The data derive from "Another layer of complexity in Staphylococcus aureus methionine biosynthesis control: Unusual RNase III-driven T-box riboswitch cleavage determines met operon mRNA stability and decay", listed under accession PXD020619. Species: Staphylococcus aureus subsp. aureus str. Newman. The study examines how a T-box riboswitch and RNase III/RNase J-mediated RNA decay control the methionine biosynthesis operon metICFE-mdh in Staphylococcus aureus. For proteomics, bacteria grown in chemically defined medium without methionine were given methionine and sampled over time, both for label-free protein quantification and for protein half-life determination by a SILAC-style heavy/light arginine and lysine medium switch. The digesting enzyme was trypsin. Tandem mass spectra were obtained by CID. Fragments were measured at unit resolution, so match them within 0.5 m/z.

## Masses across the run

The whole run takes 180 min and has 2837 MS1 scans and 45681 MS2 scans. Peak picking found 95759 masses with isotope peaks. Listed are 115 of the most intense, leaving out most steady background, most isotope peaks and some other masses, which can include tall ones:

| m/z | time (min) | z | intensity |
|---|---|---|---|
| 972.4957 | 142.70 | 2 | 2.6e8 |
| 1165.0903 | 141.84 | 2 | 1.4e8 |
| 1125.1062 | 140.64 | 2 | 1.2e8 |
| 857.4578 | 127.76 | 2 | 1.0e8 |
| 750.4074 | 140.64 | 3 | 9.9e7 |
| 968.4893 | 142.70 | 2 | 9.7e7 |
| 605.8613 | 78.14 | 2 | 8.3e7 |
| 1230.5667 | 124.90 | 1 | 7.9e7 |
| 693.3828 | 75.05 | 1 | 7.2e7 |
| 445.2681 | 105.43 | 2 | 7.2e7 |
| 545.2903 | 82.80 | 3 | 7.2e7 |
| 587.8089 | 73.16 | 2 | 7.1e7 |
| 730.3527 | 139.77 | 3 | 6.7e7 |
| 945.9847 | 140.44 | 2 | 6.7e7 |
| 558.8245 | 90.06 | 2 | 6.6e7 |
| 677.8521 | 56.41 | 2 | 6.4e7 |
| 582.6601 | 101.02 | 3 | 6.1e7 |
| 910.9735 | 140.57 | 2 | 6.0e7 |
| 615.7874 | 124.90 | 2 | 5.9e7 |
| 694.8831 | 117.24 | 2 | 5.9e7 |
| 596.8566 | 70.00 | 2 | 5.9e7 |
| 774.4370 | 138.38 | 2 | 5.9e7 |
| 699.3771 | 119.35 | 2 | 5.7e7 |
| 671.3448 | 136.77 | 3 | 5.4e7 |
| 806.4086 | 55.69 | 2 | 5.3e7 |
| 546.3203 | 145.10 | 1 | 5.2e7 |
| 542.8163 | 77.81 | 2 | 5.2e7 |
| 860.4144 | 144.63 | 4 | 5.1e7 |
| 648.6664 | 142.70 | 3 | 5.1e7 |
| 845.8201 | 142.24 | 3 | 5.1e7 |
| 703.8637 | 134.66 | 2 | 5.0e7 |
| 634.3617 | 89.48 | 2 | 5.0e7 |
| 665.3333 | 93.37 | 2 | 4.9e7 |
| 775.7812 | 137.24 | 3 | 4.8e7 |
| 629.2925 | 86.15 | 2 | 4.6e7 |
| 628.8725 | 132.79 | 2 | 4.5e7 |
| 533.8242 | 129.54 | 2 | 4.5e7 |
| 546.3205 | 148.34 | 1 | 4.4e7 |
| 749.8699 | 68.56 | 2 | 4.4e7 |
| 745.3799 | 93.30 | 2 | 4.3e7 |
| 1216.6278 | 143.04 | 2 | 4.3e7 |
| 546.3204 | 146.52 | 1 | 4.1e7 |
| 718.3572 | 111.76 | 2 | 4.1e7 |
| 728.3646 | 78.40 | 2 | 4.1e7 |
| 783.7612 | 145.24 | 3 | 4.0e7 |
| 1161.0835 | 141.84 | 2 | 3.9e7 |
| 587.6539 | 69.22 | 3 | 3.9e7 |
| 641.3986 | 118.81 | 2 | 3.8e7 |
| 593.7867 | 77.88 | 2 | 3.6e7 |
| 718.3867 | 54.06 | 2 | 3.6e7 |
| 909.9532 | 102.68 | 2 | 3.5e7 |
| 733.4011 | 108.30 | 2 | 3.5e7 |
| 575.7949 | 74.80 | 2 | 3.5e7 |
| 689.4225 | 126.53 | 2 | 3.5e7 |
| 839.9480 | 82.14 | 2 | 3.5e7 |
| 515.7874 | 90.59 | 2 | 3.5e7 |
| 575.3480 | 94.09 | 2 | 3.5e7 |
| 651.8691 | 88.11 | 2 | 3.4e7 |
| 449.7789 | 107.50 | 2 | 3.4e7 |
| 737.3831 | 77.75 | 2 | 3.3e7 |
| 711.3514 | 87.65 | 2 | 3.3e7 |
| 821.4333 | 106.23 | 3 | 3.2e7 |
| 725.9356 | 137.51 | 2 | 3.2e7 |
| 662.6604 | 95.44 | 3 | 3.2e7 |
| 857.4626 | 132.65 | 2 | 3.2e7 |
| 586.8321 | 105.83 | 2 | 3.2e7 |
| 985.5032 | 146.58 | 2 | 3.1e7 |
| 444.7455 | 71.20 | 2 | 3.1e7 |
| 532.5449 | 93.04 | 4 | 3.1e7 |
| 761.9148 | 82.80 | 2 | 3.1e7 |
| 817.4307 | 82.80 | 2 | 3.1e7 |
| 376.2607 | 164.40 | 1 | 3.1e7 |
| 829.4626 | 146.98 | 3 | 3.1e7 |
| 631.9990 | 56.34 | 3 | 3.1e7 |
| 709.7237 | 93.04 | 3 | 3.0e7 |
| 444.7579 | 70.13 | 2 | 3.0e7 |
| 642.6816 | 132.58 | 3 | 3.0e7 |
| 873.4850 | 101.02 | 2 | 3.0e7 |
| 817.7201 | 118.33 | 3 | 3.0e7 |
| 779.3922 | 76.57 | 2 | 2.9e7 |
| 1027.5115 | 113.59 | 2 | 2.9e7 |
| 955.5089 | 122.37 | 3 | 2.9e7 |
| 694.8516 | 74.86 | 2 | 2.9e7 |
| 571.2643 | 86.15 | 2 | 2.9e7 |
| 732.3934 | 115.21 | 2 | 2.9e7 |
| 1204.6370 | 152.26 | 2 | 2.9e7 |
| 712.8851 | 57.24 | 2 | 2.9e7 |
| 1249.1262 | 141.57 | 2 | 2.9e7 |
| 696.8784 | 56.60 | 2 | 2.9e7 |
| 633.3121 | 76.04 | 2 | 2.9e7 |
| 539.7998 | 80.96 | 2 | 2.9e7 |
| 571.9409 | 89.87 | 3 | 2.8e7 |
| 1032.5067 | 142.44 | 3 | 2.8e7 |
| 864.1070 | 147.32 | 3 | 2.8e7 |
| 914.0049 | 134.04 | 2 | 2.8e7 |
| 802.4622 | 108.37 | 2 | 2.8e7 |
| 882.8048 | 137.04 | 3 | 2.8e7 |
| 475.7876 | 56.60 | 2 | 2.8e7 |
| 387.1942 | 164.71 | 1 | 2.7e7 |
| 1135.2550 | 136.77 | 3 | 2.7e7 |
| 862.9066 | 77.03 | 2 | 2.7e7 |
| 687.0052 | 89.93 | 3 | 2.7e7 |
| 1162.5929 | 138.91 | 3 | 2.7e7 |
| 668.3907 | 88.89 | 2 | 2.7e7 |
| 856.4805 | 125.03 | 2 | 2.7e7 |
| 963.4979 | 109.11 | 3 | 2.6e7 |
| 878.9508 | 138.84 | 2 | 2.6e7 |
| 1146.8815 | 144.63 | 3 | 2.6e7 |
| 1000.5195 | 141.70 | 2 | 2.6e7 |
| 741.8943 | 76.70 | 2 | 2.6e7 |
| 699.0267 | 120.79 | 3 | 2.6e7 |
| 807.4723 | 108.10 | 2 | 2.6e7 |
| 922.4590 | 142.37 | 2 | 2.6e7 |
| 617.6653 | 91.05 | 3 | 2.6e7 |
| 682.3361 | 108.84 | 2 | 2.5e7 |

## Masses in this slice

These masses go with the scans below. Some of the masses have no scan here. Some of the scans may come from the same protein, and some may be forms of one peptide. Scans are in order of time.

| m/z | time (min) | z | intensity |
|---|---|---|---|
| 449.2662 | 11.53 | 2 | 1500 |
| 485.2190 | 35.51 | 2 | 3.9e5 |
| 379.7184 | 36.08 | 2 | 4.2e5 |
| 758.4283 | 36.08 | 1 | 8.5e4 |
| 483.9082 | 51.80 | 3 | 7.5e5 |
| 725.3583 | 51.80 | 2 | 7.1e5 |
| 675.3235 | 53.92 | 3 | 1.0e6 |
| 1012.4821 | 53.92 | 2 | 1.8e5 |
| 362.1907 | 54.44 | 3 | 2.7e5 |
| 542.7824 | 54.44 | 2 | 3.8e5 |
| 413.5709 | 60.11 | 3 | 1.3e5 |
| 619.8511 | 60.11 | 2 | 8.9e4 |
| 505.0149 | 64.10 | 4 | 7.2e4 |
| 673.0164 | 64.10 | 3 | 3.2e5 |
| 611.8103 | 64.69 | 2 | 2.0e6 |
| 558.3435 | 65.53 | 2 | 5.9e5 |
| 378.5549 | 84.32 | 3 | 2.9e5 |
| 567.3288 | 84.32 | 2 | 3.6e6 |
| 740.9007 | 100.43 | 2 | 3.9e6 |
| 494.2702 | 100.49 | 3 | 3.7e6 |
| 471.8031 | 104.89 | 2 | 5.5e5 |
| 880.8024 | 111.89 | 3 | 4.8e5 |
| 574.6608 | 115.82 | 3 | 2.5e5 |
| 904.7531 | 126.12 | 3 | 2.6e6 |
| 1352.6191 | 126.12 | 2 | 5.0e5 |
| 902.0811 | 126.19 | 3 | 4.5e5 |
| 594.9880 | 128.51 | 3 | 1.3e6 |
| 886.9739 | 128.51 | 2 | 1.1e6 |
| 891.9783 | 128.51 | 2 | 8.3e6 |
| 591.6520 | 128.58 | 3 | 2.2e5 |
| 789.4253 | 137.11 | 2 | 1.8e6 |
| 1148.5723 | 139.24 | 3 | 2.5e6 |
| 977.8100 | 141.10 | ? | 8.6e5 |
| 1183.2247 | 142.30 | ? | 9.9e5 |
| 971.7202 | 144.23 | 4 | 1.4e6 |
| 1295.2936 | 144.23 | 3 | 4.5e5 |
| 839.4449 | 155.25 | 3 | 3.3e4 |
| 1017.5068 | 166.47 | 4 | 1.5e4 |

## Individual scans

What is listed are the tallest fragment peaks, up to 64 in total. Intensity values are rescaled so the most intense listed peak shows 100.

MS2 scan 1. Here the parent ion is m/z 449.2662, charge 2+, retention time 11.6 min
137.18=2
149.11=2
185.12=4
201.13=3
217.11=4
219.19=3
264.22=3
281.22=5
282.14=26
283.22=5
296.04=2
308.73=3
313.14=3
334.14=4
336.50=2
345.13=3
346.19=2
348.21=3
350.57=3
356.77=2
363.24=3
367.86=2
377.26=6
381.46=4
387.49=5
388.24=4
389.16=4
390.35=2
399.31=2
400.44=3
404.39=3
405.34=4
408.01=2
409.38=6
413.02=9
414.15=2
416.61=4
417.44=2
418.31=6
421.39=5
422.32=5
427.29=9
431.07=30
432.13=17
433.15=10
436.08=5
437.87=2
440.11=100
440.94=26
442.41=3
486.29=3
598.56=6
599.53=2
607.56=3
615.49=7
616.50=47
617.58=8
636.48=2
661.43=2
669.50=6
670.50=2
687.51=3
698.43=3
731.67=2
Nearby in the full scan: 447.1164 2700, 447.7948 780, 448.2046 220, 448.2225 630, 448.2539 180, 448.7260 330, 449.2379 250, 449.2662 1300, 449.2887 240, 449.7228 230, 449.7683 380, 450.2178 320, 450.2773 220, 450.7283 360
Candidates:
#1 R[+10.0083]DPTK[+8.0142]PR[+10.0083] (prob. 90%)
Protein: LexA repressor (lexA, P65819)
Assigned peaks: precursor-H2O++ at 440.11, y(5) at 616.50, b(2) or y(2) at 282.14, y(5) isotope at 617.58, y(3) at 418.31, y(1) at 185.12

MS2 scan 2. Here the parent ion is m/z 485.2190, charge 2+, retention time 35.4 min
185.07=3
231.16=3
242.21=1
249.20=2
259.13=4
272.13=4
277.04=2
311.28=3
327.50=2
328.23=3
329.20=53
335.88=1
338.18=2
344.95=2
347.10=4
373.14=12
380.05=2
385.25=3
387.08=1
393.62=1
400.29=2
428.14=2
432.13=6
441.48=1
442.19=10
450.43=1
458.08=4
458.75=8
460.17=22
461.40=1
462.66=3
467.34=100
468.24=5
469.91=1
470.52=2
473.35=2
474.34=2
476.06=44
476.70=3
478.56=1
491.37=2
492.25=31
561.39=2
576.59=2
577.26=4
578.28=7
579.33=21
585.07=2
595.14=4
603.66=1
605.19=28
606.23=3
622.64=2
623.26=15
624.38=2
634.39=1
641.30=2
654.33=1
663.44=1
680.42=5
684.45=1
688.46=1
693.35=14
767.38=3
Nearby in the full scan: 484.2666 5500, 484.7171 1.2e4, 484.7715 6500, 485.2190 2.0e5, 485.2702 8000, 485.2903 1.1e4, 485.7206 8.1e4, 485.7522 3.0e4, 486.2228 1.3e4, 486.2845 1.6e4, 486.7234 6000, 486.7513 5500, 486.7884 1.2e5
Candidates:
#1 EFNSYGSR[+10.0083] (prob. 99%)
Protein: Aconitate hydratase A (acnA, P63433)
Assigned peaks: y(3) at 329.20, precursor-H2O++ at 476.06, y(4) at 492.25, b(4)-H2O at 460.17, y(5) at 579.33, b(5)-H2O at 623.26, y(6) at 693.35, b(3)-H2O at 373.14, b(2)-H2O at 259.13, y(2) at 272.13, y(1) at 185.07, b(7)-H2O at 767.38, y(3)-H2O at 311.28, y(4)-H2O at 474.34, b(5)-H2O isotope at 624.38

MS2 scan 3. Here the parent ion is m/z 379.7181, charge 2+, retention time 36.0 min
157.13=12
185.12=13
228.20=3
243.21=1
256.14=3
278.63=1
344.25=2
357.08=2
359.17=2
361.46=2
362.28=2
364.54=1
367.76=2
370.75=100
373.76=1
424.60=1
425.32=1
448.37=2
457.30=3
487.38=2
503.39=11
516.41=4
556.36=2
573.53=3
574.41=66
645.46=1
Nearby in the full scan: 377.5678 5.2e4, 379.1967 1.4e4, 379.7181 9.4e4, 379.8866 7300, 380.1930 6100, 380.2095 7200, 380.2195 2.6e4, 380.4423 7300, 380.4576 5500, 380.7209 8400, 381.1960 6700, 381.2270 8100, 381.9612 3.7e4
Candidates:
#1 ALSQFGK[+8.0142] (prob. 98%)
Protein: Aconitate hydratase A (acnA, P63433)
Assigned peaks: precursor-H2O++ at 370.75, y(5) at 574.41, b(2) at 185.12, a(2) at 157.13, y(3) at 359.17, y(6)++ at 344.25

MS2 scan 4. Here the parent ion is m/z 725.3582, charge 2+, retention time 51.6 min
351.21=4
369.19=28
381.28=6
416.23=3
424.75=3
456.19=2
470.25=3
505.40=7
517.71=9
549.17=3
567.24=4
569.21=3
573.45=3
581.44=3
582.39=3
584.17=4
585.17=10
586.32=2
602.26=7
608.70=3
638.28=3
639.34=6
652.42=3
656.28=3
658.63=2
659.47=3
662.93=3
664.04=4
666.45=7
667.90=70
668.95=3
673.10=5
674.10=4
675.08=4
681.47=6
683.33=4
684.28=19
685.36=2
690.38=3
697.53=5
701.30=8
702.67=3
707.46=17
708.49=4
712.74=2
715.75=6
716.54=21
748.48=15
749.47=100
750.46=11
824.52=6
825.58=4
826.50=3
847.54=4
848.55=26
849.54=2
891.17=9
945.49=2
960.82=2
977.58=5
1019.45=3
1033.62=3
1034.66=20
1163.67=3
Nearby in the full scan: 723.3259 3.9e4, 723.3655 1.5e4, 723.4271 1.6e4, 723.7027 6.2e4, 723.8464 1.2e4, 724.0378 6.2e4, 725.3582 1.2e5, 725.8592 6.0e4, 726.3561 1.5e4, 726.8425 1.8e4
Candidates:
#1 DGNEGEVPFK[+8.0142]PSR[+10.0083] (prob. 99%)
Protein: Aconitate hydratase A (acnA, P63433)
Assigned peaks: y(6) at 749.47, y(12)++ at 667.90, y(3) at 369.19, y(7) at 848.55, precursor-H2O++ at 716.54, y(9) at 1034.66, b(7)-NH3 at 684.28, y(6) isotope at 750.46, b(6)-NH3 at 585.17, y(9)++ at 517.71, b(7) at 701.30, y(4) at 505.40, b(6) at 602.26, y(11)++ at 639.34, y(8) at 977.58, b(6)-H2O at 584.17, y(3)-H2O at 351.21, b(7)-H2O at 683.33, y(7)++ at 424.75, y(5) at 652.42, y(10)++ at 582.39, b(4) at 416.23, y(10) at 1163.67, b(5)-NH3 at 456.19, y(7) isotope at 849.54, b(9) at 945.49, b(6)-NH3 isotope at 586.32, b(7)-NH3 isotope at 685.36

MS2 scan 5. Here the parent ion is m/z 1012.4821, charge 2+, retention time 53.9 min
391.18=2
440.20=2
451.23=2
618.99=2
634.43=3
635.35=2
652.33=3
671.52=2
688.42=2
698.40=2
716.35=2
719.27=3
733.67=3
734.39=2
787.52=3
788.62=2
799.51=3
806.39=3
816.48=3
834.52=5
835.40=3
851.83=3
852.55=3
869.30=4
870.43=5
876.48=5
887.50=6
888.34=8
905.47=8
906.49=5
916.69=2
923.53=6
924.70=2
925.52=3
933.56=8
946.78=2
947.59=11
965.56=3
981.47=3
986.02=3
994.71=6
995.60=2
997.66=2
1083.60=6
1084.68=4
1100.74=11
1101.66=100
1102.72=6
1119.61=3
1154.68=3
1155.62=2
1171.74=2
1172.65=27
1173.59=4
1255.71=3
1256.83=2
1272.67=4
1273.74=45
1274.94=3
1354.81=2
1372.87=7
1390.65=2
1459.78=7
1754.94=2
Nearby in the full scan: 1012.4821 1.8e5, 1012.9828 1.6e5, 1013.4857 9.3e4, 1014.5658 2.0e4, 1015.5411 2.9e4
Candidates:
#1 SSFENSVTAPAGNQGHGLDK[+8.0142] (prob. 99%)
Protein: Aconitate hydratase A (acnA, P63433)
Assigned peaks: y(11) at 1101.66, y(13) at 1273.74, y(12) at 1172.65, b(9)-H2O at 905.47, y(9) at 933.56, y(14) at 1372.87, y(15) at 1459.78, y(11) isotope at 1102.72, b(9) at 923.53, y(11)-H2O at 1083.60, b(8)-H2O at 834.52, y(8) at 876.48, y(12) isotope at 1173.59, b(8) at 852.55, y(18)++ at 925.52, y(12)-H2O at 1154.68, y(16)++ at 787.52, y(13)-H2O at 1255.71, y(13) isotope at 1274.94, b(6) at 652.33, b(7)-NH3 at 734.39, b(4) at 451.23, y(14)-H2O at 1354.81, b(18) at 1754.94, b(14) at 1390.65, y(13)-H2O isotope at 1256.83, b(9) isotope at 924.70

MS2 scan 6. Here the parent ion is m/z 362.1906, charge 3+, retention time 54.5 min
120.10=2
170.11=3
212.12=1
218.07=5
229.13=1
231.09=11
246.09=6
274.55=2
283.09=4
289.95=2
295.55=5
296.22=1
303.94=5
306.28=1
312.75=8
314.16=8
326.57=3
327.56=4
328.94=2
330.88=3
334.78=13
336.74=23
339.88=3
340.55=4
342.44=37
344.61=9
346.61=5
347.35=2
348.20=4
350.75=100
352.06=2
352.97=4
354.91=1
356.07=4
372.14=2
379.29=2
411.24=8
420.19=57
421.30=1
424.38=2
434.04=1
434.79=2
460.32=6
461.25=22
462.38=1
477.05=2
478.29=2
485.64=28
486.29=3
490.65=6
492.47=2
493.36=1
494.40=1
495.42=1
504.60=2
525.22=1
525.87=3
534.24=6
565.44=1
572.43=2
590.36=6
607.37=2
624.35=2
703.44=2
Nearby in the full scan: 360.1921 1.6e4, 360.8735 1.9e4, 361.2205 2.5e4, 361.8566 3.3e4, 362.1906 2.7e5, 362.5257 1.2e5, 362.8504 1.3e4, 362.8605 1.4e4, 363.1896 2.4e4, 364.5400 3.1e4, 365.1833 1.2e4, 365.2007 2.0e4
Candidates:
#1 NMK[+8.0142]LEFER[+10.0083] (prob. 99%)
Protein: Aconitate hydratase A (acnA, P63433)
Assigned peaks: y(6)++ at 420.19, y(7)++ at 485.64, y(3) at 461.25, y(3)++ at 231.09, y(2) at 314.16, b(5)++ at 312.75, y(4) at 590.36, b(2) at 246.09, a(2) at 218.07, y(5) at 703.44, immonium F at 120.10, y(3) isotope at 462.38

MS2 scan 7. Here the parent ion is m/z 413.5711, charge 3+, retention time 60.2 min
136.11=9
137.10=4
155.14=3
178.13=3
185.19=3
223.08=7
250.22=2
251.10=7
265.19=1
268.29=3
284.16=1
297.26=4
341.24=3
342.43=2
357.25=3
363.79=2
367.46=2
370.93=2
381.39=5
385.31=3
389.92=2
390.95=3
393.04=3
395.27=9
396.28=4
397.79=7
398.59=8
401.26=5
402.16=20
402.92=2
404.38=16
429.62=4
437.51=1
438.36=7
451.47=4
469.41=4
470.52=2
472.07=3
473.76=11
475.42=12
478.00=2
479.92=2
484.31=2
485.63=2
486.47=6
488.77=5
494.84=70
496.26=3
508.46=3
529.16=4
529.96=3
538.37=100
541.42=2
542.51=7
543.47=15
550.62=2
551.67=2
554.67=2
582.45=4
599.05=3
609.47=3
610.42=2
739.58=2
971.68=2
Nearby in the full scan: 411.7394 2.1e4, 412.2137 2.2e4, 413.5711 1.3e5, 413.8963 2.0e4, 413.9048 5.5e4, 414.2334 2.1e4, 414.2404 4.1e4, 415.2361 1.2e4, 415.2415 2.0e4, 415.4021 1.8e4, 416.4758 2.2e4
Candidates:
#1 YSLK[+8.0142]ENDLIK[+8.0142] (prob. 99%)
Protein: Uncharacterized protein (NWMN_1552, A0A0H3K8W7)
Assigned peaks: y(9)++ at 538.37, y(8)++ at 494.84, immonium Y at 136.11, y(7)++ at 438.36, a(2) at 223.08, y(3) at 381.39, y(2) at 268.29, y(4) at 496.26, y(1) at 155.14

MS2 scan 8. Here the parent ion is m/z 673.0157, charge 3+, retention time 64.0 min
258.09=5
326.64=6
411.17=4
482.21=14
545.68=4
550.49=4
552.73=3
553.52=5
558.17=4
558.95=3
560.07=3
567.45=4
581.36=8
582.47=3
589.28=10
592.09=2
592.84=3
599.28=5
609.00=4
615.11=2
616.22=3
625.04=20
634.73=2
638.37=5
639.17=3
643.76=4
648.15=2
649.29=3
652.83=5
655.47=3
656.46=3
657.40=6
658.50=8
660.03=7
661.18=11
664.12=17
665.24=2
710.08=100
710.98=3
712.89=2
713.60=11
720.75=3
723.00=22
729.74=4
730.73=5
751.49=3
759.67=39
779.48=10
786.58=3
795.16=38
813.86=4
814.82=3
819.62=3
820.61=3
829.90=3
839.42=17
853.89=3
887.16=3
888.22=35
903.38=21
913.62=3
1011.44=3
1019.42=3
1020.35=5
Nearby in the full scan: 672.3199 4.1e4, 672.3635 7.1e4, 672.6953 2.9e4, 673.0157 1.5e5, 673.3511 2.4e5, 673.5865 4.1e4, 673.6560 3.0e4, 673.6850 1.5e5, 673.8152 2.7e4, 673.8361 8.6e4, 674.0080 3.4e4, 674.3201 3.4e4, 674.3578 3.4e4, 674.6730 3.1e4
Candidates:
#1 EIGEAVGLASSSTVHGHLSR[+10.0083] (prob. 90%)
Protein: LexA repressor (lexA, P65819)
Assigned peaks: y(14)++ at 710.08, y(15)++ at 759.67, y(16)++ at 795.16, y(18)++ at 888.22, y(12)++ at 625.04, b(5)-H2O at 482.21, y(11)++ at 589.28, b(6)-H2O at 581.36, b(6) at 599.28, b(6)-H2O isotope at 582.47

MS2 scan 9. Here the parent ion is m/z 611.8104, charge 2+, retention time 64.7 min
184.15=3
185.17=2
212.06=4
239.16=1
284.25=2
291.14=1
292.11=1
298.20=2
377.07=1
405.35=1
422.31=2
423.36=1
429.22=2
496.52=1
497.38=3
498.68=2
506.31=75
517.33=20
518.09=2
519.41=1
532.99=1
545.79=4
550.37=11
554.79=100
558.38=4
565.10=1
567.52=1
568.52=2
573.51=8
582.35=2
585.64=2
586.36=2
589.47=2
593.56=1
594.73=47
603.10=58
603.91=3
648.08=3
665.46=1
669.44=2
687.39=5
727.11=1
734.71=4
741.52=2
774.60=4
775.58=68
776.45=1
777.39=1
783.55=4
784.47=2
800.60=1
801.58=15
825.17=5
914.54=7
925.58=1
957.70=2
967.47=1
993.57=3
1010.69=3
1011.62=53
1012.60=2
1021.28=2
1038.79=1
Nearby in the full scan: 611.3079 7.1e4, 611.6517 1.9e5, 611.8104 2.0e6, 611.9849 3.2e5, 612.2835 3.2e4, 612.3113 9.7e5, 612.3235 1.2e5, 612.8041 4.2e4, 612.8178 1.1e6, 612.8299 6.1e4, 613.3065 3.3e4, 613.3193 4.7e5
Candidates:
#1 NPPINEEMLR[+10.0083] (prob. 99%)
Protein: UPF0154 protein SAV1343 (SAV1343, P67290)
Assigned peaks: y(9)++ at 554.79, y(8)++ at 506.31, precursor-H2O++ at 603.10, y(8) at 1011.62, y(6) at 801.58, y(7) at 914.54, y(5) at 687.39, y(4) at 558.38, b(2) at 212.06, y(6)-H2O at 783.55, y(8)-H2O++ at 497.38, a(2) at 184.15, y(8)-H2O at 993.57, b(4) at 422.31, y(1) at 185.17, y(8) isotope at 1012.60

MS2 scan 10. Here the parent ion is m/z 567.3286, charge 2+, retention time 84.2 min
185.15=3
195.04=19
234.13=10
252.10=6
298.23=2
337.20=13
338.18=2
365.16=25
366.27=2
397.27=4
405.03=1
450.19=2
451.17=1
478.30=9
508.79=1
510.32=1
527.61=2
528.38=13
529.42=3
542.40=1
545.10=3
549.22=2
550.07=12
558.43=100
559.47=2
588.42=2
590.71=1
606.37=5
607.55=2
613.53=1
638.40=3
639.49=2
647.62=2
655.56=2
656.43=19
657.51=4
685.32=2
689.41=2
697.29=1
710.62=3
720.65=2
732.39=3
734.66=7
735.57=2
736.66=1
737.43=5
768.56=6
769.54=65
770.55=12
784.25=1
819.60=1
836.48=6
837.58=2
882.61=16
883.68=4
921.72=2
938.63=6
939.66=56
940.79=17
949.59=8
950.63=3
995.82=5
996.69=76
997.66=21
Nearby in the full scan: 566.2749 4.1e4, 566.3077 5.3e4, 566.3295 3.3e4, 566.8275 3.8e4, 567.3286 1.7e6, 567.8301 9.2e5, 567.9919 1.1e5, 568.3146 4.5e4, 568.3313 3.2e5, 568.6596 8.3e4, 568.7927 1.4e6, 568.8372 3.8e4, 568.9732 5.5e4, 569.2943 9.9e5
Candidates:
#1 HGGILQMVLR[+10.0083] (prob. 99%)
Protein: Aconitate hydratase A (acnA, P63433)
Assigned peaks: precursor-H2O++ at 558.43, y(9) at 996.69, y(6) at 769.54, y(8) at 939.66, b(4) at 365.16, y(9) isotope at 997.66, b(2) at 195.04, y(5) at 656.43, y(8) isotope at 940.79, y(7) at 882.61, a(4) at 337.20, y(4) at 528.38, y(6) isotope at 770.55, b(3)-H2O at 234.13, b(5) at 478.30, b(9) at 949.59, b(8) at 836.48, b(3) at 252.10, b(6) at 606.37, b(7) at 737.43, y(5) isotope at 657.51, y(3) at 397.27, y(7) isotope at 883.68, b(9) isotope at 950.63, y(5)-H2O at 638.40, y(4) isotope at 529.42, y(1) at 185.15, y(2) at 298.23, b(6) isotope at 607.55, b(8) isotope at 837.58, b(4) isotope at 366.27

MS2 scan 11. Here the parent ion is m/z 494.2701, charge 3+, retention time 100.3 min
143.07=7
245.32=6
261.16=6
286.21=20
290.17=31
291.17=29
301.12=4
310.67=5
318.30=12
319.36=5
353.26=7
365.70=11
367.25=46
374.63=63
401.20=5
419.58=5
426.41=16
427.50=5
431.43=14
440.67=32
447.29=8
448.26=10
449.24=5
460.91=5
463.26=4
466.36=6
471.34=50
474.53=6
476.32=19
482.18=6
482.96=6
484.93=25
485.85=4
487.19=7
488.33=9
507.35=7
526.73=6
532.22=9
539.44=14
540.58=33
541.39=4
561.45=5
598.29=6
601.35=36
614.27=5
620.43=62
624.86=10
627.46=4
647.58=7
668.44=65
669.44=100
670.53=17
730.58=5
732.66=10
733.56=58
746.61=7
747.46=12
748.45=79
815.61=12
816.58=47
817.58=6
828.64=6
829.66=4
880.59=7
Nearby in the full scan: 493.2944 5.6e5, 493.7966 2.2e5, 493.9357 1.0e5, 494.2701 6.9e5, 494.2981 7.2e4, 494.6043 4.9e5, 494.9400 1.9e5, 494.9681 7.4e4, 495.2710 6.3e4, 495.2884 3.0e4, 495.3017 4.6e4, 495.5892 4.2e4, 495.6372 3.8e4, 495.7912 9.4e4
Candidates:
#1 R[+10.0083]PQDLIFLSDMK[+8.0142] (prob. 99%)
Protein: Aconitate hydratase A (acnA, P63433)
Assigned peaks: y(6) at 748.45, y(6)++ at 374.63, b(5) at 620.43, b(6) at 733.56, b(6)++ at 367.25, y(5) at 601.35, b(7)++ at 440.67, y(2) at 286.21, y(7)++ at 431.43, y(6)-H2O++ at 365.70, y(4) at 488.33, b(7) at 880.59, b(4) at 507.35, b(10)++ at 598.29, y(3) at 401.20

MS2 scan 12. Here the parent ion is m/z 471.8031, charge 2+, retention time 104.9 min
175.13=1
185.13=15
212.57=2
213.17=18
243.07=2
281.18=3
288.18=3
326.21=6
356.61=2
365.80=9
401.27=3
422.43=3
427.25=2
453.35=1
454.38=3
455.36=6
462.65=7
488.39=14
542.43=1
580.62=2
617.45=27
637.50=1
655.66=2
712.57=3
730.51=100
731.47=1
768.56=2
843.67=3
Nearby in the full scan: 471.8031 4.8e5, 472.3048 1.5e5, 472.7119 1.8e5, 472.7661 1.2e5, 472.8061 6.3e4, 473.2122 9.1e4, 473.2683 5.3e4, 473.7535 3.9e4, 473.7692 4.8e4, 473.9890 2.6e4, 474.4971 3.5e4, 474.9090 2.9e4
Candidates:
#1 VLLESLLR (prob. 99%)
Protein: Aconitate hydratase A (acnA, P63433)
Assigned peaks: y(6) at 730.51, y(5) at 617.45, b(2) at 213.17, a(2) at 185.13, y(4) at 488.39, y(6)++ at 365.80, b(3) at 326.21, b(4) at 455.36, y(2) at 288.18, y(7) at 843.67, y(3) at 401.27, y(6)-H2O at 712.57, y(7)++ at 422.43, b(7) at 768.56, b(6) at 655.66, b(5) at 542.43, y(6) isotope at 731.47, b(6)-H2O at 637.50

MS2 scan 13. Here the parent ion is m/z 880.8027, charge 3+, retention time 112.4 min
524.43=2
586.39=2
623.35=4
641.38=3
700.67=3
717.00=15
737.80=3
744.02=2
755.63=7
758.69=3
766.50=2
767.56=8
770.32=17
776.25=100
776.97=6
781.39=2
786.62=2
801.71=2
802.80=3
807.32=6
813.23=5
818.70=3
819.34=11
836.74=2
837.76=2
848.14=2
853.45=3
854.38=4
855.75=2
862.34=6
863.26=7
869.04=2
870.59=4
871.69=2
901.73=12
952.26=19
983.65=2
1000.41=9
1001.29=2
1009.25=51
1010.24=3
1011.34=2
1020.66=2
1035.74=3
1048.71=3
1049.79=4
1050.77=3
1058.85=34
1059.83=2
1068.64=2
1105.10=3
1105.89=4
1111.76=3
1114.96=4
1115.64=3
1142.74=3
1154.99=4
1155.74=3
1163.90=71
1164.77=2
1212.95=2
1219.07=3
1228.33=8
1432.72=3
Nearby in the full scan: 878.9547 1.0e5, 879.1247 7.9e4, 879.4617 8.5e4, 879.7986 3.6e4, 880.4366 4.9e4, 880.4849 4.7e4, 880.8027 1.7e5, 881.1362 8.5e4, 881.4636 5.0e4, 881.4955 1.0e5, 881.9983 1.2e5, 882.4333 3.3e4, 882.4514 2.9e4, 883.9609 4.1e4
Candidates: unidentified

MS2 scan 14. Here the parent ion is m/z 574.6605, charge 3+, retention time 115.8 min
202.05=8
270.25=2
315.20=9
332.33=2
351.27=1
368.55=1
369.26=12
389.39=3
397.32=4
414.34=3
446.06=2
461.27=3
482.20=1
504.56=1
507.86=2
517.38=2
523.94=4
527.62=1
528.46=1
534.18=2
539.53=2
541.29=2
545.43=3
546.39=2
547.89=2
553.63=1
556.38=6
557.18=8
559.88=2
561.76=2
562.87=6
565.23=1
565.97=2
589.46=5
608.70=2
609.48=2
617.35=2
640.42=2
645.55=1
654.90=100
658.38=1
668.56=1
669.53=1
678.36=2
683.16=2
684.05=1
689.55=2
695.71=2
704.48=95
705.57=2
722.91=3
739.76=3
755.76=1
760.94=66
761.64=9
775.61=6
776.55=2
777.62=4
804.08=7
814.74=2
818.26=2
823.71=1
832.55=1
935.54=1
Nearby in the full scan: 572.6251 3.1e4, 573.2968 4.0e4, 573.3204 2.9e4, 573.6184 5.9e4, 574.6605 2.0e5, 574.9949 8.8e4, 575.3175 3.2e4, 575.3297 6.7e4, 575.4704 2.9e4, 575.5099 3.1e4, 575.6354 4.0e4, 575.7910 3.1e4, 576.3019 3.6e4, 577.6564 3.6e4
Candidates:
#1 SNLVMMGVLPLEFK[+8.0142]K[+8.0142] (prob. 99%)
Protein: Aconitate hydratase A (acnA, P63433)
Assigned peaks: y(11)++ at 654.90, y(12)++ at 704.48, y(13)++ at 760.94, b(3) at 315.20, b(2) at 202.05, b(14)-H2O++ at 775.61, y(10)++ at 589.46, y(6) at 777.62, y(9)++ at 523.94, b(4)-NH3 at 397.32, y(6)++ at 389.39, b(4) at 414.34, b(5) at 545.43, y(7)++ at 446.06

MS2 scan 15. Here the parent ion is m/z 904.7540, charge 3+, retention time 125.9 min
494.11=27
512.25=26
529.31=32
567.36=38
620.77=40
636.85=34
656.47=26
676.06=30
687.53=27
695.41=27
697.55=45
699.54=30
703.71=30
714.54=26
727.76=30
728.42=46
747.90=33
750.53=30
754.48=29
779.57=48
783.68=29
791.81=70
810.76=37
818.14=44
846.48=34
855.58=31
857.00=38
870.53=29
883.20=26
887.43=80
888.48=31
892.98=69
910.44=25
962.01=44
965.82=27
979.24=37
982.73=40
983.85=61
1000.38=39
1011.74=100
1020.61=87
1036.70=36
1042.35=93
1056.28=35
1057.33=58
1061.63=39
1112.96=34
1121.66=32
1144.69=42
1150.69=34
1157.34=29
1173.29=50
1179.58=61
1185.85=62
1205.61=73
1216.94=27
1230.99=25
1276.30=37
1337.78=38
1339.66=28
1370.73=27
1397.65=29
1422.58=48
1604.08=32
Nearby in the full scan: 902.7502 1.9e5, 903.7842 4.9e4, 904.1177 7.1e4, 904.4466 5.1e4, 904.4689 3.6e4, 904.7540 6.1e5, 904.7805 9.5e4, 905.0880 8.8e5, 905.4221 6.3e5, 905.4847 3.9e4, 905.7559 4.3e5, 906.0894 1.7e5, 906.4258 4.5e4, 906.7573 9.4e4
Candidates:
#1 ATIANMAPEYGATC[+57.0215]GFFPVDDESLK[+8.0142] (prob. 70%)
#2 something unlisted (prob. 30%)
Protein: Aconitate hydratase A (acnA, P63433), if the peptide is right
Assigned peaks: y(18)++ at 1020.61, b(22)++ at 1179.58, y(9) or b(20)++ at 1057.33, b(19)++ at 1000.38, y(19)++ at 1056.28, y(20)++ at 1121.66, y(6) at 714.54, y(8) at 910.44

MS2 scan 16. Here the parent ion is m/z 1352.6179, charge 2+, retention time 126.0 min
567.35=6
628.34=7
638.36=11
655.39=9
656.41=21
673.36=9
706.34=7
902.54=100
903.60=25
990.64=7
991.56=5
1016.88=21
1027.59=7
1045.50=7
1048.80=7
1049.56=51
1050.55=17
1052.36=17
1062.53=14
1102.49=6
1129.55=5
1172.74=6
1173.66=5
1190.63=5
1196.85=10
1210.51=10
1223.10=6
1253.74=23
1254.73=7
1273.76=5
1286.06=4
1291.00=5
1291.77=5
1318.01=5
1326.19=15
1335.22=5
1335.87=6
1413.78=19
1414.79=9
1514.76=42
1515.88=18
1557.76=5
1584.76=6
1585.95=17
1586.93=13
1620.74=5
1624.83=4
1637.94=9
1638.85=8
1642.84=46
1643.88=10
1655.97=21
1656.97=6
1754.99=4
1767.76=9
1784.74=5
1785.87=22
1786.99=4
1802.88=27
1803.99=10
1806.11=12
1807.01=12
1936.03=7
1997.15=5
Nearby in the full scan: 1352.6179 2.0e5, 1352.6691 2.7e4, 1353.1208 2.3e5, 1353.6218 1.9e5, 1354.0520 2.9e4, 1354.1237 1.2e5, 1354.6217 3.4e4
Candidates:
#1 ATIANMAPEYGATC[+57.0215]GFFPVDDESLK (prob. 99%)
Protein: Aconitate hydratase A (acnA, P63433)
Assigned peaks: y(8) at 902.54, y(9) at 1049.56, y(15) at 1642.84, y(13) at 1514.76, b(17) at 1802.88, y(11) at 1253.74, b(17)-NH3 at 1785.87, b(7)-NH3 at 656.41, b(16) at 1655.97, y(18)++ at 1016.88, y(12) at 1413.78, y(13) isotope at 1515.88, y(9) isotope at 1050.55, y(19)++ at 1052.36, y(14) at 1585.95, b(10) at 1062.53, y(14) isotope at 1586.93, y(22)++ at 1210.51, y(15) isotope at 1643.88, b(17) isotope at 1803.99, y(10) at 1196.85, b(16)-H2O at 1637.94, y(12) isotope at 1414.79, b(7)-H2O at 655.39, b(7) at 673.36, y(11) isotope at 1254.73, y(6) at 706.34, b(10)-NH3 at 1045.50, b(16) isotope at 1656.97, b(12)-H2O at 1172.74, b(11)-NH3 at 1102.49, b(13)-H2O at 1273.76, b(17)-H2O at 1784.74, b(12) at 1190.63, y(15)-H2O at 1624.83, b(17)-NH3 isotope at 1786.99

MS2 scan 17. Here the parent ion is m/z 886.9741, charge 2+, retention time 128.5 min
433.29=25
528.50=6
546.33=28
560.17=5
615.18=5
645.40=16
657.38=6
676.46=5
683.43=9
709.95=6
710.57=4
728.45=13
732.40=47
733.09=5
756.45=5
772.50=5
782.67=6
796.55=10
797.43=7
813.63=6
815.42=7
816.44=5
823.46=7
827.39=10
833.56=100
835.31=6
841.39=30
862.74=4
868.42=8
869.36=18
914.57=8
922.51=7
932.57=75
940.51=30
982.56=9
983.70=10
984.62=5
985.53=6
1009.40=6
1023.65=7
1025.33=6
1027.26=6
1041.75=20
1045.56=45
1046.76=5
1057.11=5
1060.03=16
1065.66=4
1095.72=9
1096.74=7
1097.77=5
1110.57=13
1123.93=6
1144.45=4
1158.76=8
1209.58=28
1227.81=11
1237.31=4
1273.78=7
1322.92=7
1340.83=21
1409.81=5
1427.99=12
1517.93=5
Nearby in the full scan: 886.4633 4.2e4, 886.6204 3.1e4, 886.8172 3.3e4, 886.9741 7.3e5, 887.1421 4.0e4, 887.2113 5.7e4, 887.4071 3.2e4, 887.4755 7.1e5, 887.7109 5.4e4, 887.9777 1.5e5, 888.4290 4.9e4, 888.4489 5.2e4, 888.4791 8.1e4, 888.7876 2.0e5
Candidates:
#1 AIADEDLLVTSVLSGNR (prob. 99%)
Protein: Aconitate hydratase A (acnA, P63433)
Assigned peaks: y(8) at 833.56, y(9) at 932.57, y(7) at 732.40, y(10) at 1045.56, b(8) at 841.39, b(9) at 940.51, b(12)-H2O at 1209.58, y(5) at 546.33, y(4) at 433.29, b(13) at 1340.83, b(10) at 1041.75, y(6) at 645.40, b(7) at 728.45, b(11)-H2O at 1110.57, b(14) at 1427.99, b(12) at 1227.81, y(9)-H2O at 914.57, y(11) at 1158.76, y(8)-H2O at 815.42, b(10)-H2O at 1023.65, y(12) at 1273.78, b(13)-H2O at 1322.92, b(9)-H2O at 922.51, b(8)-H2O at 823.46, b(14)-H2O at 1409.81, b(6) at 615.18, y(14) at 1517.93, b(7)-H2O at 710.57

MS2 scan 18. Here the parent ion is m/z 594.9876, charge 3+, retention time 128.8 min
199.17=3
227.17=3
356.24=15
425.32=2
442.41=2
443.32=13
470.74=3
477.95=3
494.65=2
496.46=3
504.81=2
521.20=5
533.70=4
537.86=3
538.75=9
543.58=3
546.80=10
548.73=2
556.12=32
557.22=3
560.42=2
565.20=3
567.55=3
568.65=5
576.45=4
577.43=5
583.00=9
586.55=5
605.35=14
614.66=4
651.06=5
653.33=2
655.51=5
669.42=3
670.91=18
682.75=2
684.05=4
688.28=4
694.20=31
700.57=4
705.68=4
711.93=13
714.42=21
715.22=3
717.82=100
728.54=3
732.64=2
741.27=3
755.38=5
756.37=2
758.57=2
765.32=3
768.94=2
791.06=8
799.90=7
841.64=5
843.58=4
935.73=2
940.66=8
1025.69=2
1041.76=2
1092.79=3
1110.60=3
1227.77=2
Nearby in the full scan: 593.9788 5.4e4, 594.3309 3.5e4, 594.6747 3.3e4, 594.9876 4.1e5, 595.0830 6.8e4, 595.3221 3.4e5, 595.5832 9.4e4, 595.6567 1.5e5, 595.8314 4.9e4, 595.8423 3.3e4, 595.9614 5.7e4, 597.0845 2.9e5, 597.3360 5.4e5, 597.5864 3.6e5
Compared with scan 17, the neutral mass is about 10.01 Da heavier. The peaks in common include that scan's b(7), b(8), b(9), b(10) and b(12). Shifted by that mass: scan 17's y(4) to 443.32, y(6) to 655.51, y(8) to 843.58.
Candidates:
#1 AIADEDLLVTSVLSGNR[+10.0083] (prob. 99%)
Protein: Aconitate hydratase A (acnA, P63433)
Assigned peaks: b(11)-H2O++ or y(5) at 556.12, b(14)++ at 714.42, b(13)++ at 670.91, y(3) at 356.24, b(12)-H2O++ at 605.35, y(4) at 443.32, b(9) at 940.66, b(8) at 841.64, y(6) at 655.51, y(8) at 843.58, b(7) at 728.54, b(10) at 1041.76, b(12) at 1227.77, y(4)-H2O at 425.32

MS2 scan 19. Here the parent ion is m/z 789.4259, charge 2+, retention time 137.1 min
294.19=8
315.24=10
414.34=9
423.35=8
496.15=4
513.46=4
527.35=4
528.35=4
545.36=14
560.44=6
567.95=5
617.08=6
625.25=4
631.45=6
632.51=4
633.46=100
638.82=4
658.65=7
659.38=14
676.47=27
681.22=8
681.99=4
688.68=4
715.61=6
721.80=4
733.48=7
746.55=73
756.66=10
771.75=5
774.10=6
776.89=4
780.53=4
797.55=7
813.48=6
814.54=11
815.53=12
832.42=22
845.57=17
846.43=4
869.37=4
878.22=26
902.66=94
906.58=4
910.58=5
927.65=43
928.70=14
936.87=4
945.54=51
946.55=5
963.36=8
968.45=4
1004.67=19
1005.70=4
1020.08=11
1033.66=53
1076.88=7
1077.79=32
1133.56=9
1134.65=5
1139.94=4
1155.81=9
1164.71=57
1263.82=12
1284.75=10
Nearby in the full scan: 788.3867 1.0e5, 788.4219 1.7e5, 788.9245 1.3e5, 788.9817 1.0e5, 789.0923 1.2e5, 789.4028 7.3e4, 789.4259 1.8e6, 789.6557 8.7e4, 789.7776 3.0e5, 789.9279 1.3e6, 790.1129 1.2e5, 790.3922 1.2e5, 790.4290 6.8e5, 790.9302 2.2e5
Against scan 14, the neutral mass is about 144.12 Da lighter. Recurring here: scan 14's b(3), b(4) and b(5). Shifted by that mass: that scan's y(6) to 633.46 (y(5) here).
Candidates:
#1 SNLVMMGVLPLEFK (prob. 99%)
Protein: Aconitate hydratase A (acnA, P63433)
Assigned peaks: y(5) at 633.46, y(8) at 902.66, y(6) at 746.55, y(10) at 1164.71, y(9) at 1033.66, b(9) at 945.54, b(9)-H2O at 927.65, b(6) at 676.47, b(8) at 832.42, y(7) at 845.57, b(6)-NH3 at 659.38, b(5) at 545.36, b(9)-H2O isotope at 928.70, b(8)-NH3 at 815.53, y(11) at 1263.82, b(8)-H2O at 814.54, b(3) at 315.24, b(12) at 1284.75, b(4) at 414.34, b(11) at 1155.81, y(2) at 294.19, y(3) at 423.35, b(7) at 733.48, b(9) isotope at 946.55, precursor-H2O++ at 780.53, b(5)-H2O at 527.35, y(7) isotope at 846.43

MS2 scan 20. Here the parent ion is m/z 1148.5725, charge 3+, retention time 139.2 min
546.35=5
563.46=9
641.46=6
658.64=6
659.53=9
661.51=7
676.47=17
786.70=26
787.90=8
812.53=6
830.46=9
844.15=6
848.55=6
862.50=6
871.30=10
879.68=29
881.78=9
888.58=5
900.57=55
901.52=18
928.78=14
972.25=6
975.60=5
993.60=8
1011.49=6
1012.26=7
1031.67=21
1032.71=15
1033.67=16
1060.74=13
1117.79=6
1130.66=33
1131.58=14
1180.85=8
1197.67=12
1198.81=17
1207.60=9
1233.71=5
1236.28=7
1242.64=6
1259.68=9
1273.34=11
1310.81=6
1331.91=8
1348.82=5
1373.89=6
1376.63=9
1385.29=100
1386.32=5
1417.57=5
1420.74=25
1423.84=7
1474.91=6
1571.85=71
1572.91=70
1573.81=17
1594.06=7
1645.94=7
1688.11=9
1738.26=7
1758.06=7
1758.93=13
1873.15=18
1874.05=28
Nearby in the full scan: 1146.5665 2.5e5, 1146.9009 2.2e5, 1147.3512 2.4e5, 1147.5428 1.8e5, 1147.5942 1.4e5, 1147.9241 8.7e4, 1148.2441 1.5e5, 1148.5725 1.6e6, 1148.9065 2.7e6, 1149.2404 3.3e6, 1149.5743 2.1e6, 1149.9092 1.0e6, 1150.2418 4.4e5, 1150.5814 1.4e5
Candidates:
#1 IK[+8.0142]NQLAPGTEGGFTTYWPTNEVMPIFDAAMK[+8.0142] (prob. 90%)
Protein: Aconitate hydratase A (acnA, P63433)
Assigned peaks: y(14) at 1571.85, y(14) isotope at 1572.91, y(8) at 900.57, y(10) at 1130.66, y(15)++ at 879.68, y(14)++ at 786.70, y(9) at 1031.67, b(17) at 1873.15, y(8) isotope at 901.52, b(6) at 676.47, y(9) isotope at 1032.71, y(10) isotope at 1131.58, b(10) at 1060.74, b(8) at 830.46, b(22)++ at 1207.60, y(11) at 1259.68, b(6)-NH3 at 659.53, b(13)++ at 661.51, y(15) at 1758.06, b(11) at 1117.79, y(12) at 1373.89, y(17)++ at 1011.49, b(8)-H2O at 812.53, y(13) at 1474.91, b(16)++ at 844.15, y(11)-NH3 at 1242.64

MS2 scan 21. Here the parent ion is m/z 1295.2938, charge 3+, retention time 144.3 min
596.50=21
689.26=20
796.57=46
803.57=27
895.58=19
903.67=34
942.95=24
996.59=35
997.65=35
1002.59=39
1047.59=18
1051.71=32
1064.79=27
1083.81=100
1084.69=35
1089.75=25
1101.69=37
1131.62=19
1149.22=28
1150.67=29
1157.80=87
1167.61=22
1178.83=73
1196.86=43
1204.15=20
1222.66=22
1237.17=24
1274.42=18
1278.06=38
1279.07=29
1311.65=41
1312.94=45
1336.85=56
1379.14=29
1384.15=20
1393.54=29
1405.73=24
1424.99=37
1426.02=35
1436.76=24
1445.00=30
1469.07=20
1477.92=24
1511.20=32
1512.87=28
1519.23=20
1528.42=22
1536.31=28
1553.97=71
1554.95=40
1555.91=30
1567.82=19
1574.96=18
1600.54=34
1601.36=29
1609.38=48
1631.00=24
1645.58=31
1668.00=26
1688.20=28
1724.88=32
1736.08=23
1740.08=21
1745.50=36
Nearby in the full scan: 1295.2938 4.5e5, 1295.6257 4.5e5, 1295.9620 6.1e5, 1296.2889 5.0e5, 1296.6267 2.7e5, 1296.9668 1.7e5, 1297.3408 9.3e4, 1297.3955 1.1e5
Candidates:
#1 QNHMFFDVEK[+8.0142]EDPNYTDVIELDLSTVEASLSGPK[+8.0142] (prob. 90%)
Protein: Aconitate hydratase A (acnA, P63433)
Assigned peaks: y(11) at 1083.81, y(22)++ at 1178.83, y(15) at 1553.97, b(27)++ at 1609.38, y(8) at 796.57, y(12) at 1196.86, y(13) at 1311.65, y(15) isotope at 1554.95, b(16)++ or b(8)-NH3 at 1002.59, y(14) at 1424.99, y(14) isotope at 1426.02, y(10) at 996.59, y(11) isotope at 1084.69, b(27)-H2O++ at 1600.54, b(24)++ at 1445.00, b(30)-H2O++ at 1736.08, y(6) at 596.50, b(14) at 1740.08, y(9) at 895.58, b(9)-NH3 at 1131.62

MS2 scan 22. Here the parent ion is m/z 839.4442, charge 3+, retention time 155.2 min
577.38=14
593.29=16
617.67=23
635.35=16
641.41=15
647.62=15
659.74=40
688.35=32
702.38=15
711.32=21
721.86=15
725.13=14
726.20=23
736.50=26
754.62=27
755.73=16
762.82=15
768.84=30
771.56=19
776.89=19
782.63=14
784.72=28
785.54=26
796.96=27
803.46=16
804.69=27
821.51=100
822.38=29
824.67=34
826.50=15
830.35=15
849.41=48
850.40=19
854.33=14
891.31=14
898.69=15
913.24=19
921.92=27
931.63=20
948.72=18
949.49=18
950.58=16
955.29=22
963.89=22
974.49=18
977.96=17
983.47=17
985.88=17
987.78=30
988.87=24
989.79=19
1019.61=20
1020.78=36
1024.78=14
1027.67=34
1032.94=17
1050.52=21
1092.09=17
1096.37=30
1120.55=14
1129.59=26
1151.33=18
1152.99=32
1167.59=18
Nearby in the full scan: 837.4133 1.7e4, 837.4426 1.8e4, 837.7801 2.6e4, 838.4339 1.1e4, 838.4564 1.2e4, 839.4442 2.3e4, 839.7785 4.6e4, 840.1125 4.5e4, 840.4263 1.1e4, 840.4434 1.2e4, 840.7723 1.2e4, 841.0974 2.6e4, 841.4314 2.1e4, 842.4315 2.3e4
Candidates:
#1 VLLESLLR[+10.0083]QEDDFVITDDHIK[+8.0142] (prob. 90%)
Protein: Aconitate hydratase A (acnA, P63433)
Assigned peaks: y(7) at 849.41, y(17)+++ at 688.35, y(19)++ at 1152.99, y(19)+++ or b(7) at 768.84, y(18)++ at 1096.37, y(6) at 736.50, y(15)++ or y(8)-NH3 at 931.63, y(7) isotope at 850.40, y(8) at 948.72, y(5) at 635.35, b(15)++ at 891.31

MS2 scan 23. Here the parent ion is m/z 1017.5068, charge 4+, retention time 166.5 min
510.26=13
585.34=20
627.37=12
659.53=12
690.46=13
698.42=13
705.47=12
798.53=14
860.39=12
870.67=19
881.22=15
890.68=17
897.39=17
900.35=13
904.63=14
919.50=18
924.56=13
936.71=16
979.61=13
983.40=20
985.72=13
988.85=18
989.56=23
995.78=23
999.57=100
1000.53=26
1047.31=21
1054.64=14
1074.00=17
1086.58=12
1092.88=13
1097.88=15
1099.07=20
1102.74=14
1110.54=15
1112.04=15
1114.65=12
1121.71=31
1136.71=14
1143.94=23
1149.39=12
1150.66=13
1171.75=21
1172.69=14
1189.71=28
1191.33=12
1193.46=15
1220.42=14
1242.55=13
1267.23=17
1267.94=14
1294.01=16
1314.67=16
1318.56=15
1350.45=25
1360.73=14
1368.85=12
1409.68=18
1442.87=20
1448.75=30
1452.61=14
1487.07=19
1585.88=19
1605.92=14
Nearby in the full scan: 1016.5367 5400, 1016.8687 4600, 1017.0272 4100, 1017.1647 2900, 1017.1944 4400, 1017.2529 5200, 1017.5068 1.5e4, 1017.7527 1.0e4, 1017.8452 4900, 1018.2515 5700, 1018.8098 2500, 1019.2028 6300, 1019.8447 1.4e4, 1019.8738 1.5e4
Candidates:
#1 RPQDLIFLSDMKSSFENSVTAPAGNQGHGLDKSEFDK at M+1 (prob. 30%)
#2 something unlisted (prob. 70%)
Protein: Aconitate hydratase A (acnA, P63433), if the peptide is right
Assigned peaks: y(28)+++ at 999.57, b(8) at 983.40, b(7) at 870.67, y(18)++ at 936.71, y(24)++ or b(23)++ at 1267.94, y(12) at 1360.73, b(6)-H2O at 705.47, y(21)++ at 1086.58

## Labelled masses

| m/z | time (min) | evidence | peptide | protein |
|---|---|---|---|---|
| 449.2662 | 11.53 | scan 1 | R[+10.0083]DPTK[+8.0142]PR[+10.0083] | lexA |
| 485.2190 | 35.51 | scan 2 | EFNSYGSR[+10.0083] | acnA |
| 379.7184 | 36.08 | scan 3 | ALSQFGK[+8.0142] | acnA |
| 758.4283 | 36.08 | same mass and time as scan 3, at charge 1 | ALSQFGK[+8.0142] | acnA |
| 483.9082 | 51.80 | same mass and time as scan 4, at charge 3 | DGNEGEVPFK[+8.0142]PSR[+10.0083] | acnA |
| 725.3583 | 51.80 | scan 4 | DGNEGEVPFK[+8.0142]PSR[+10.0083] | acnA |
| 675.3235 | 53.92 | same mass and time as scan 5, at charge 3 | SSFENSVTAPAGNQGHGLDK[+8.0142] | acnA |
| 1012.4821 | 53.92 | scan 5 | SSFENSVTAPAGNQGHGLDK[+8.0142] | acnA |
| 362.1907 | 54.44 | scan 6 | NMK[+8.0142]LEFER[+10.0083] | acnA |
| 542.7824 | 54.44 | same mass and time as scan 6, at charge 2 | NMK[+8.0142]LEFER[+10.0083] | acnA |
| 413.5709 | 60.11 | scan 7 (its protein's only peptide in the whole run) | YSLK[+8.0142]ENDLIK[+8.0142] | Uncharacterized protein (A0A0H3K8W7) (rests on one peptide) |
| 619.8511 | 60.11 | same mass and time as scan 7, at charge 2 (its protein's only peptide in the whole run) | YSLK[+8.0142]ENDLIK[+8.0142] | Uncharacterized protein (A0A0H3K8W7) (rests on one peptide) |
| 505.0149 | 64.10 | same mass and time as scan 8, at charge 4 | EIGEAVGLASSSTVHGHLSR[+10.0083] | lexA |
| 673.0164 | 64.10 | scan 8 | EIGEAVGLASSSTVHGHLSR[+10.0083] | lexA |
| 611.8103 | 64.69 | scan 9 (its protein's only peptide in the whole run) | NPPINEEMLR[+10.0083] | SAV1343 (rests on one peptide) |
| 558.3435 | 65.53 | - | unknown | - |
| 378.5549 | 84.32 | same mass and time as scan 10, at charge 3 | HGGILQMVLR[+10.0083] | acnA |
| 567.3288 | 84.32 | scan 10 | HGGILQMVLR[+10.0083] | acnA |
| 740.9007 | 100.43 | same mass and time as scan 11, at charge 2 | R[+10.0083]PQDLIFLSDMK[+8.0142] | acnA |
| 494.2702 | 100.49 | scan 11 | R[+10.0083]PQDLIFLSDMK[+8.0142] | acnA |
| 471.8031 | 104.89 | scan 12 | VLLESLLR | acnA |
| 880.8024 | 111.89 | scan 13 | unknown | - |
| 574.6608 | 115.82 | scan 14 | SNLVMMGVLPLEFK[+8.0142]K[+8.0142] | acnA |
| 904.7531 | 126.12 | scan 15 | ATIANMAPEYGATC[+57.0215]GFFPVDDESLK[+8.0142] (uncertain) | acnA, if the peptide is right |
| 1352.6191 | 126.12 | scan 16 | ATIANMAPEYGATC[+57.0215]GFFPVDDESLK | acnA |
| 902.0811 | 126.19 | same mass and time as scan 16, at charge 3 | ATIANMAPEYGATC[+57.0215]GFFPVDDESLK | acnA |
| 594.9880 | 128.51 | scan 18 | AIADEDLLVTSVLSGNR[+10.0083] | acnA |
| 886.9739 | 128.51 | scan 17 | AIADEDLLVTSVLSGNR | acnA |
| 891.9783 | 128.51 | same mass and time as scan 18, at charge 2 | AIADEDLLVTSVLSGNR[+10.0083] | acnA |
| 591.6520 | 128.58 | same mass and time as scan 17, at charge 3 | AIADEDLLVTSVLSGNR | acnA |
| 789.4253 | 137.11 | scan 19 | SNLVMMGVLPLEFK | acnA |
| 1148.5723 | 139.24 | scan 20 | IK[+8.0142]NQLAPGTEGGFTTYWPTNEVMPIFDAAMK[+8.0142] | acnA |
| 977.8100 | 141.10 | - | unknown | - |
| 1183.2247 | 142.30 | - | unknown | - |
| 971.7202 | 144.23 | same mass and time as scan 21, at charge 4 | QNHMFFDVEK[+8.0142]EDPNYTDVIELDLSTVEASLSGPK[+8.0142] | acnA |
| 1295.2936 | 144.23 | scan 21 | QNHMFFDVEK[+8.0142]EDPNYTDVIELDLSTVEASLSGPK[+8.0142] | acnA |
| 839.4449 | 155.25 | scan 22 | VLLESLLR[+10.0083]QEDDFVITDDHIK[+8.0142] | acnA |
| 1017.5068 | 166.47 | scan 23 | RPQDLIFLSDMKSSFENSVTAPAGNQGHGLDKSEFDK at M+1 (only a guess) | acnA, if the peptide is right |

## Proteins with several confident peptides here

- Scans 1 and 8: 2 peptides of LexA repressor (lexA, P65819). These scans cover residues 30-49 and 58-64 of its 207 residues.
- Scans 2, 3, 4, 5, 6, 10, 11, 12, 14, 16, 17, 18, 19, 20, 21 and 22: 15 peptides of Aconitate hydratase A (acnA, P63433). These scans cover residues 45-85, 145-152, 301-325, 346-411, 526-542, 711-718, 735-765, 813-827 and 887-896 of its 901 residues. Scans 15 and 23 may belong here too.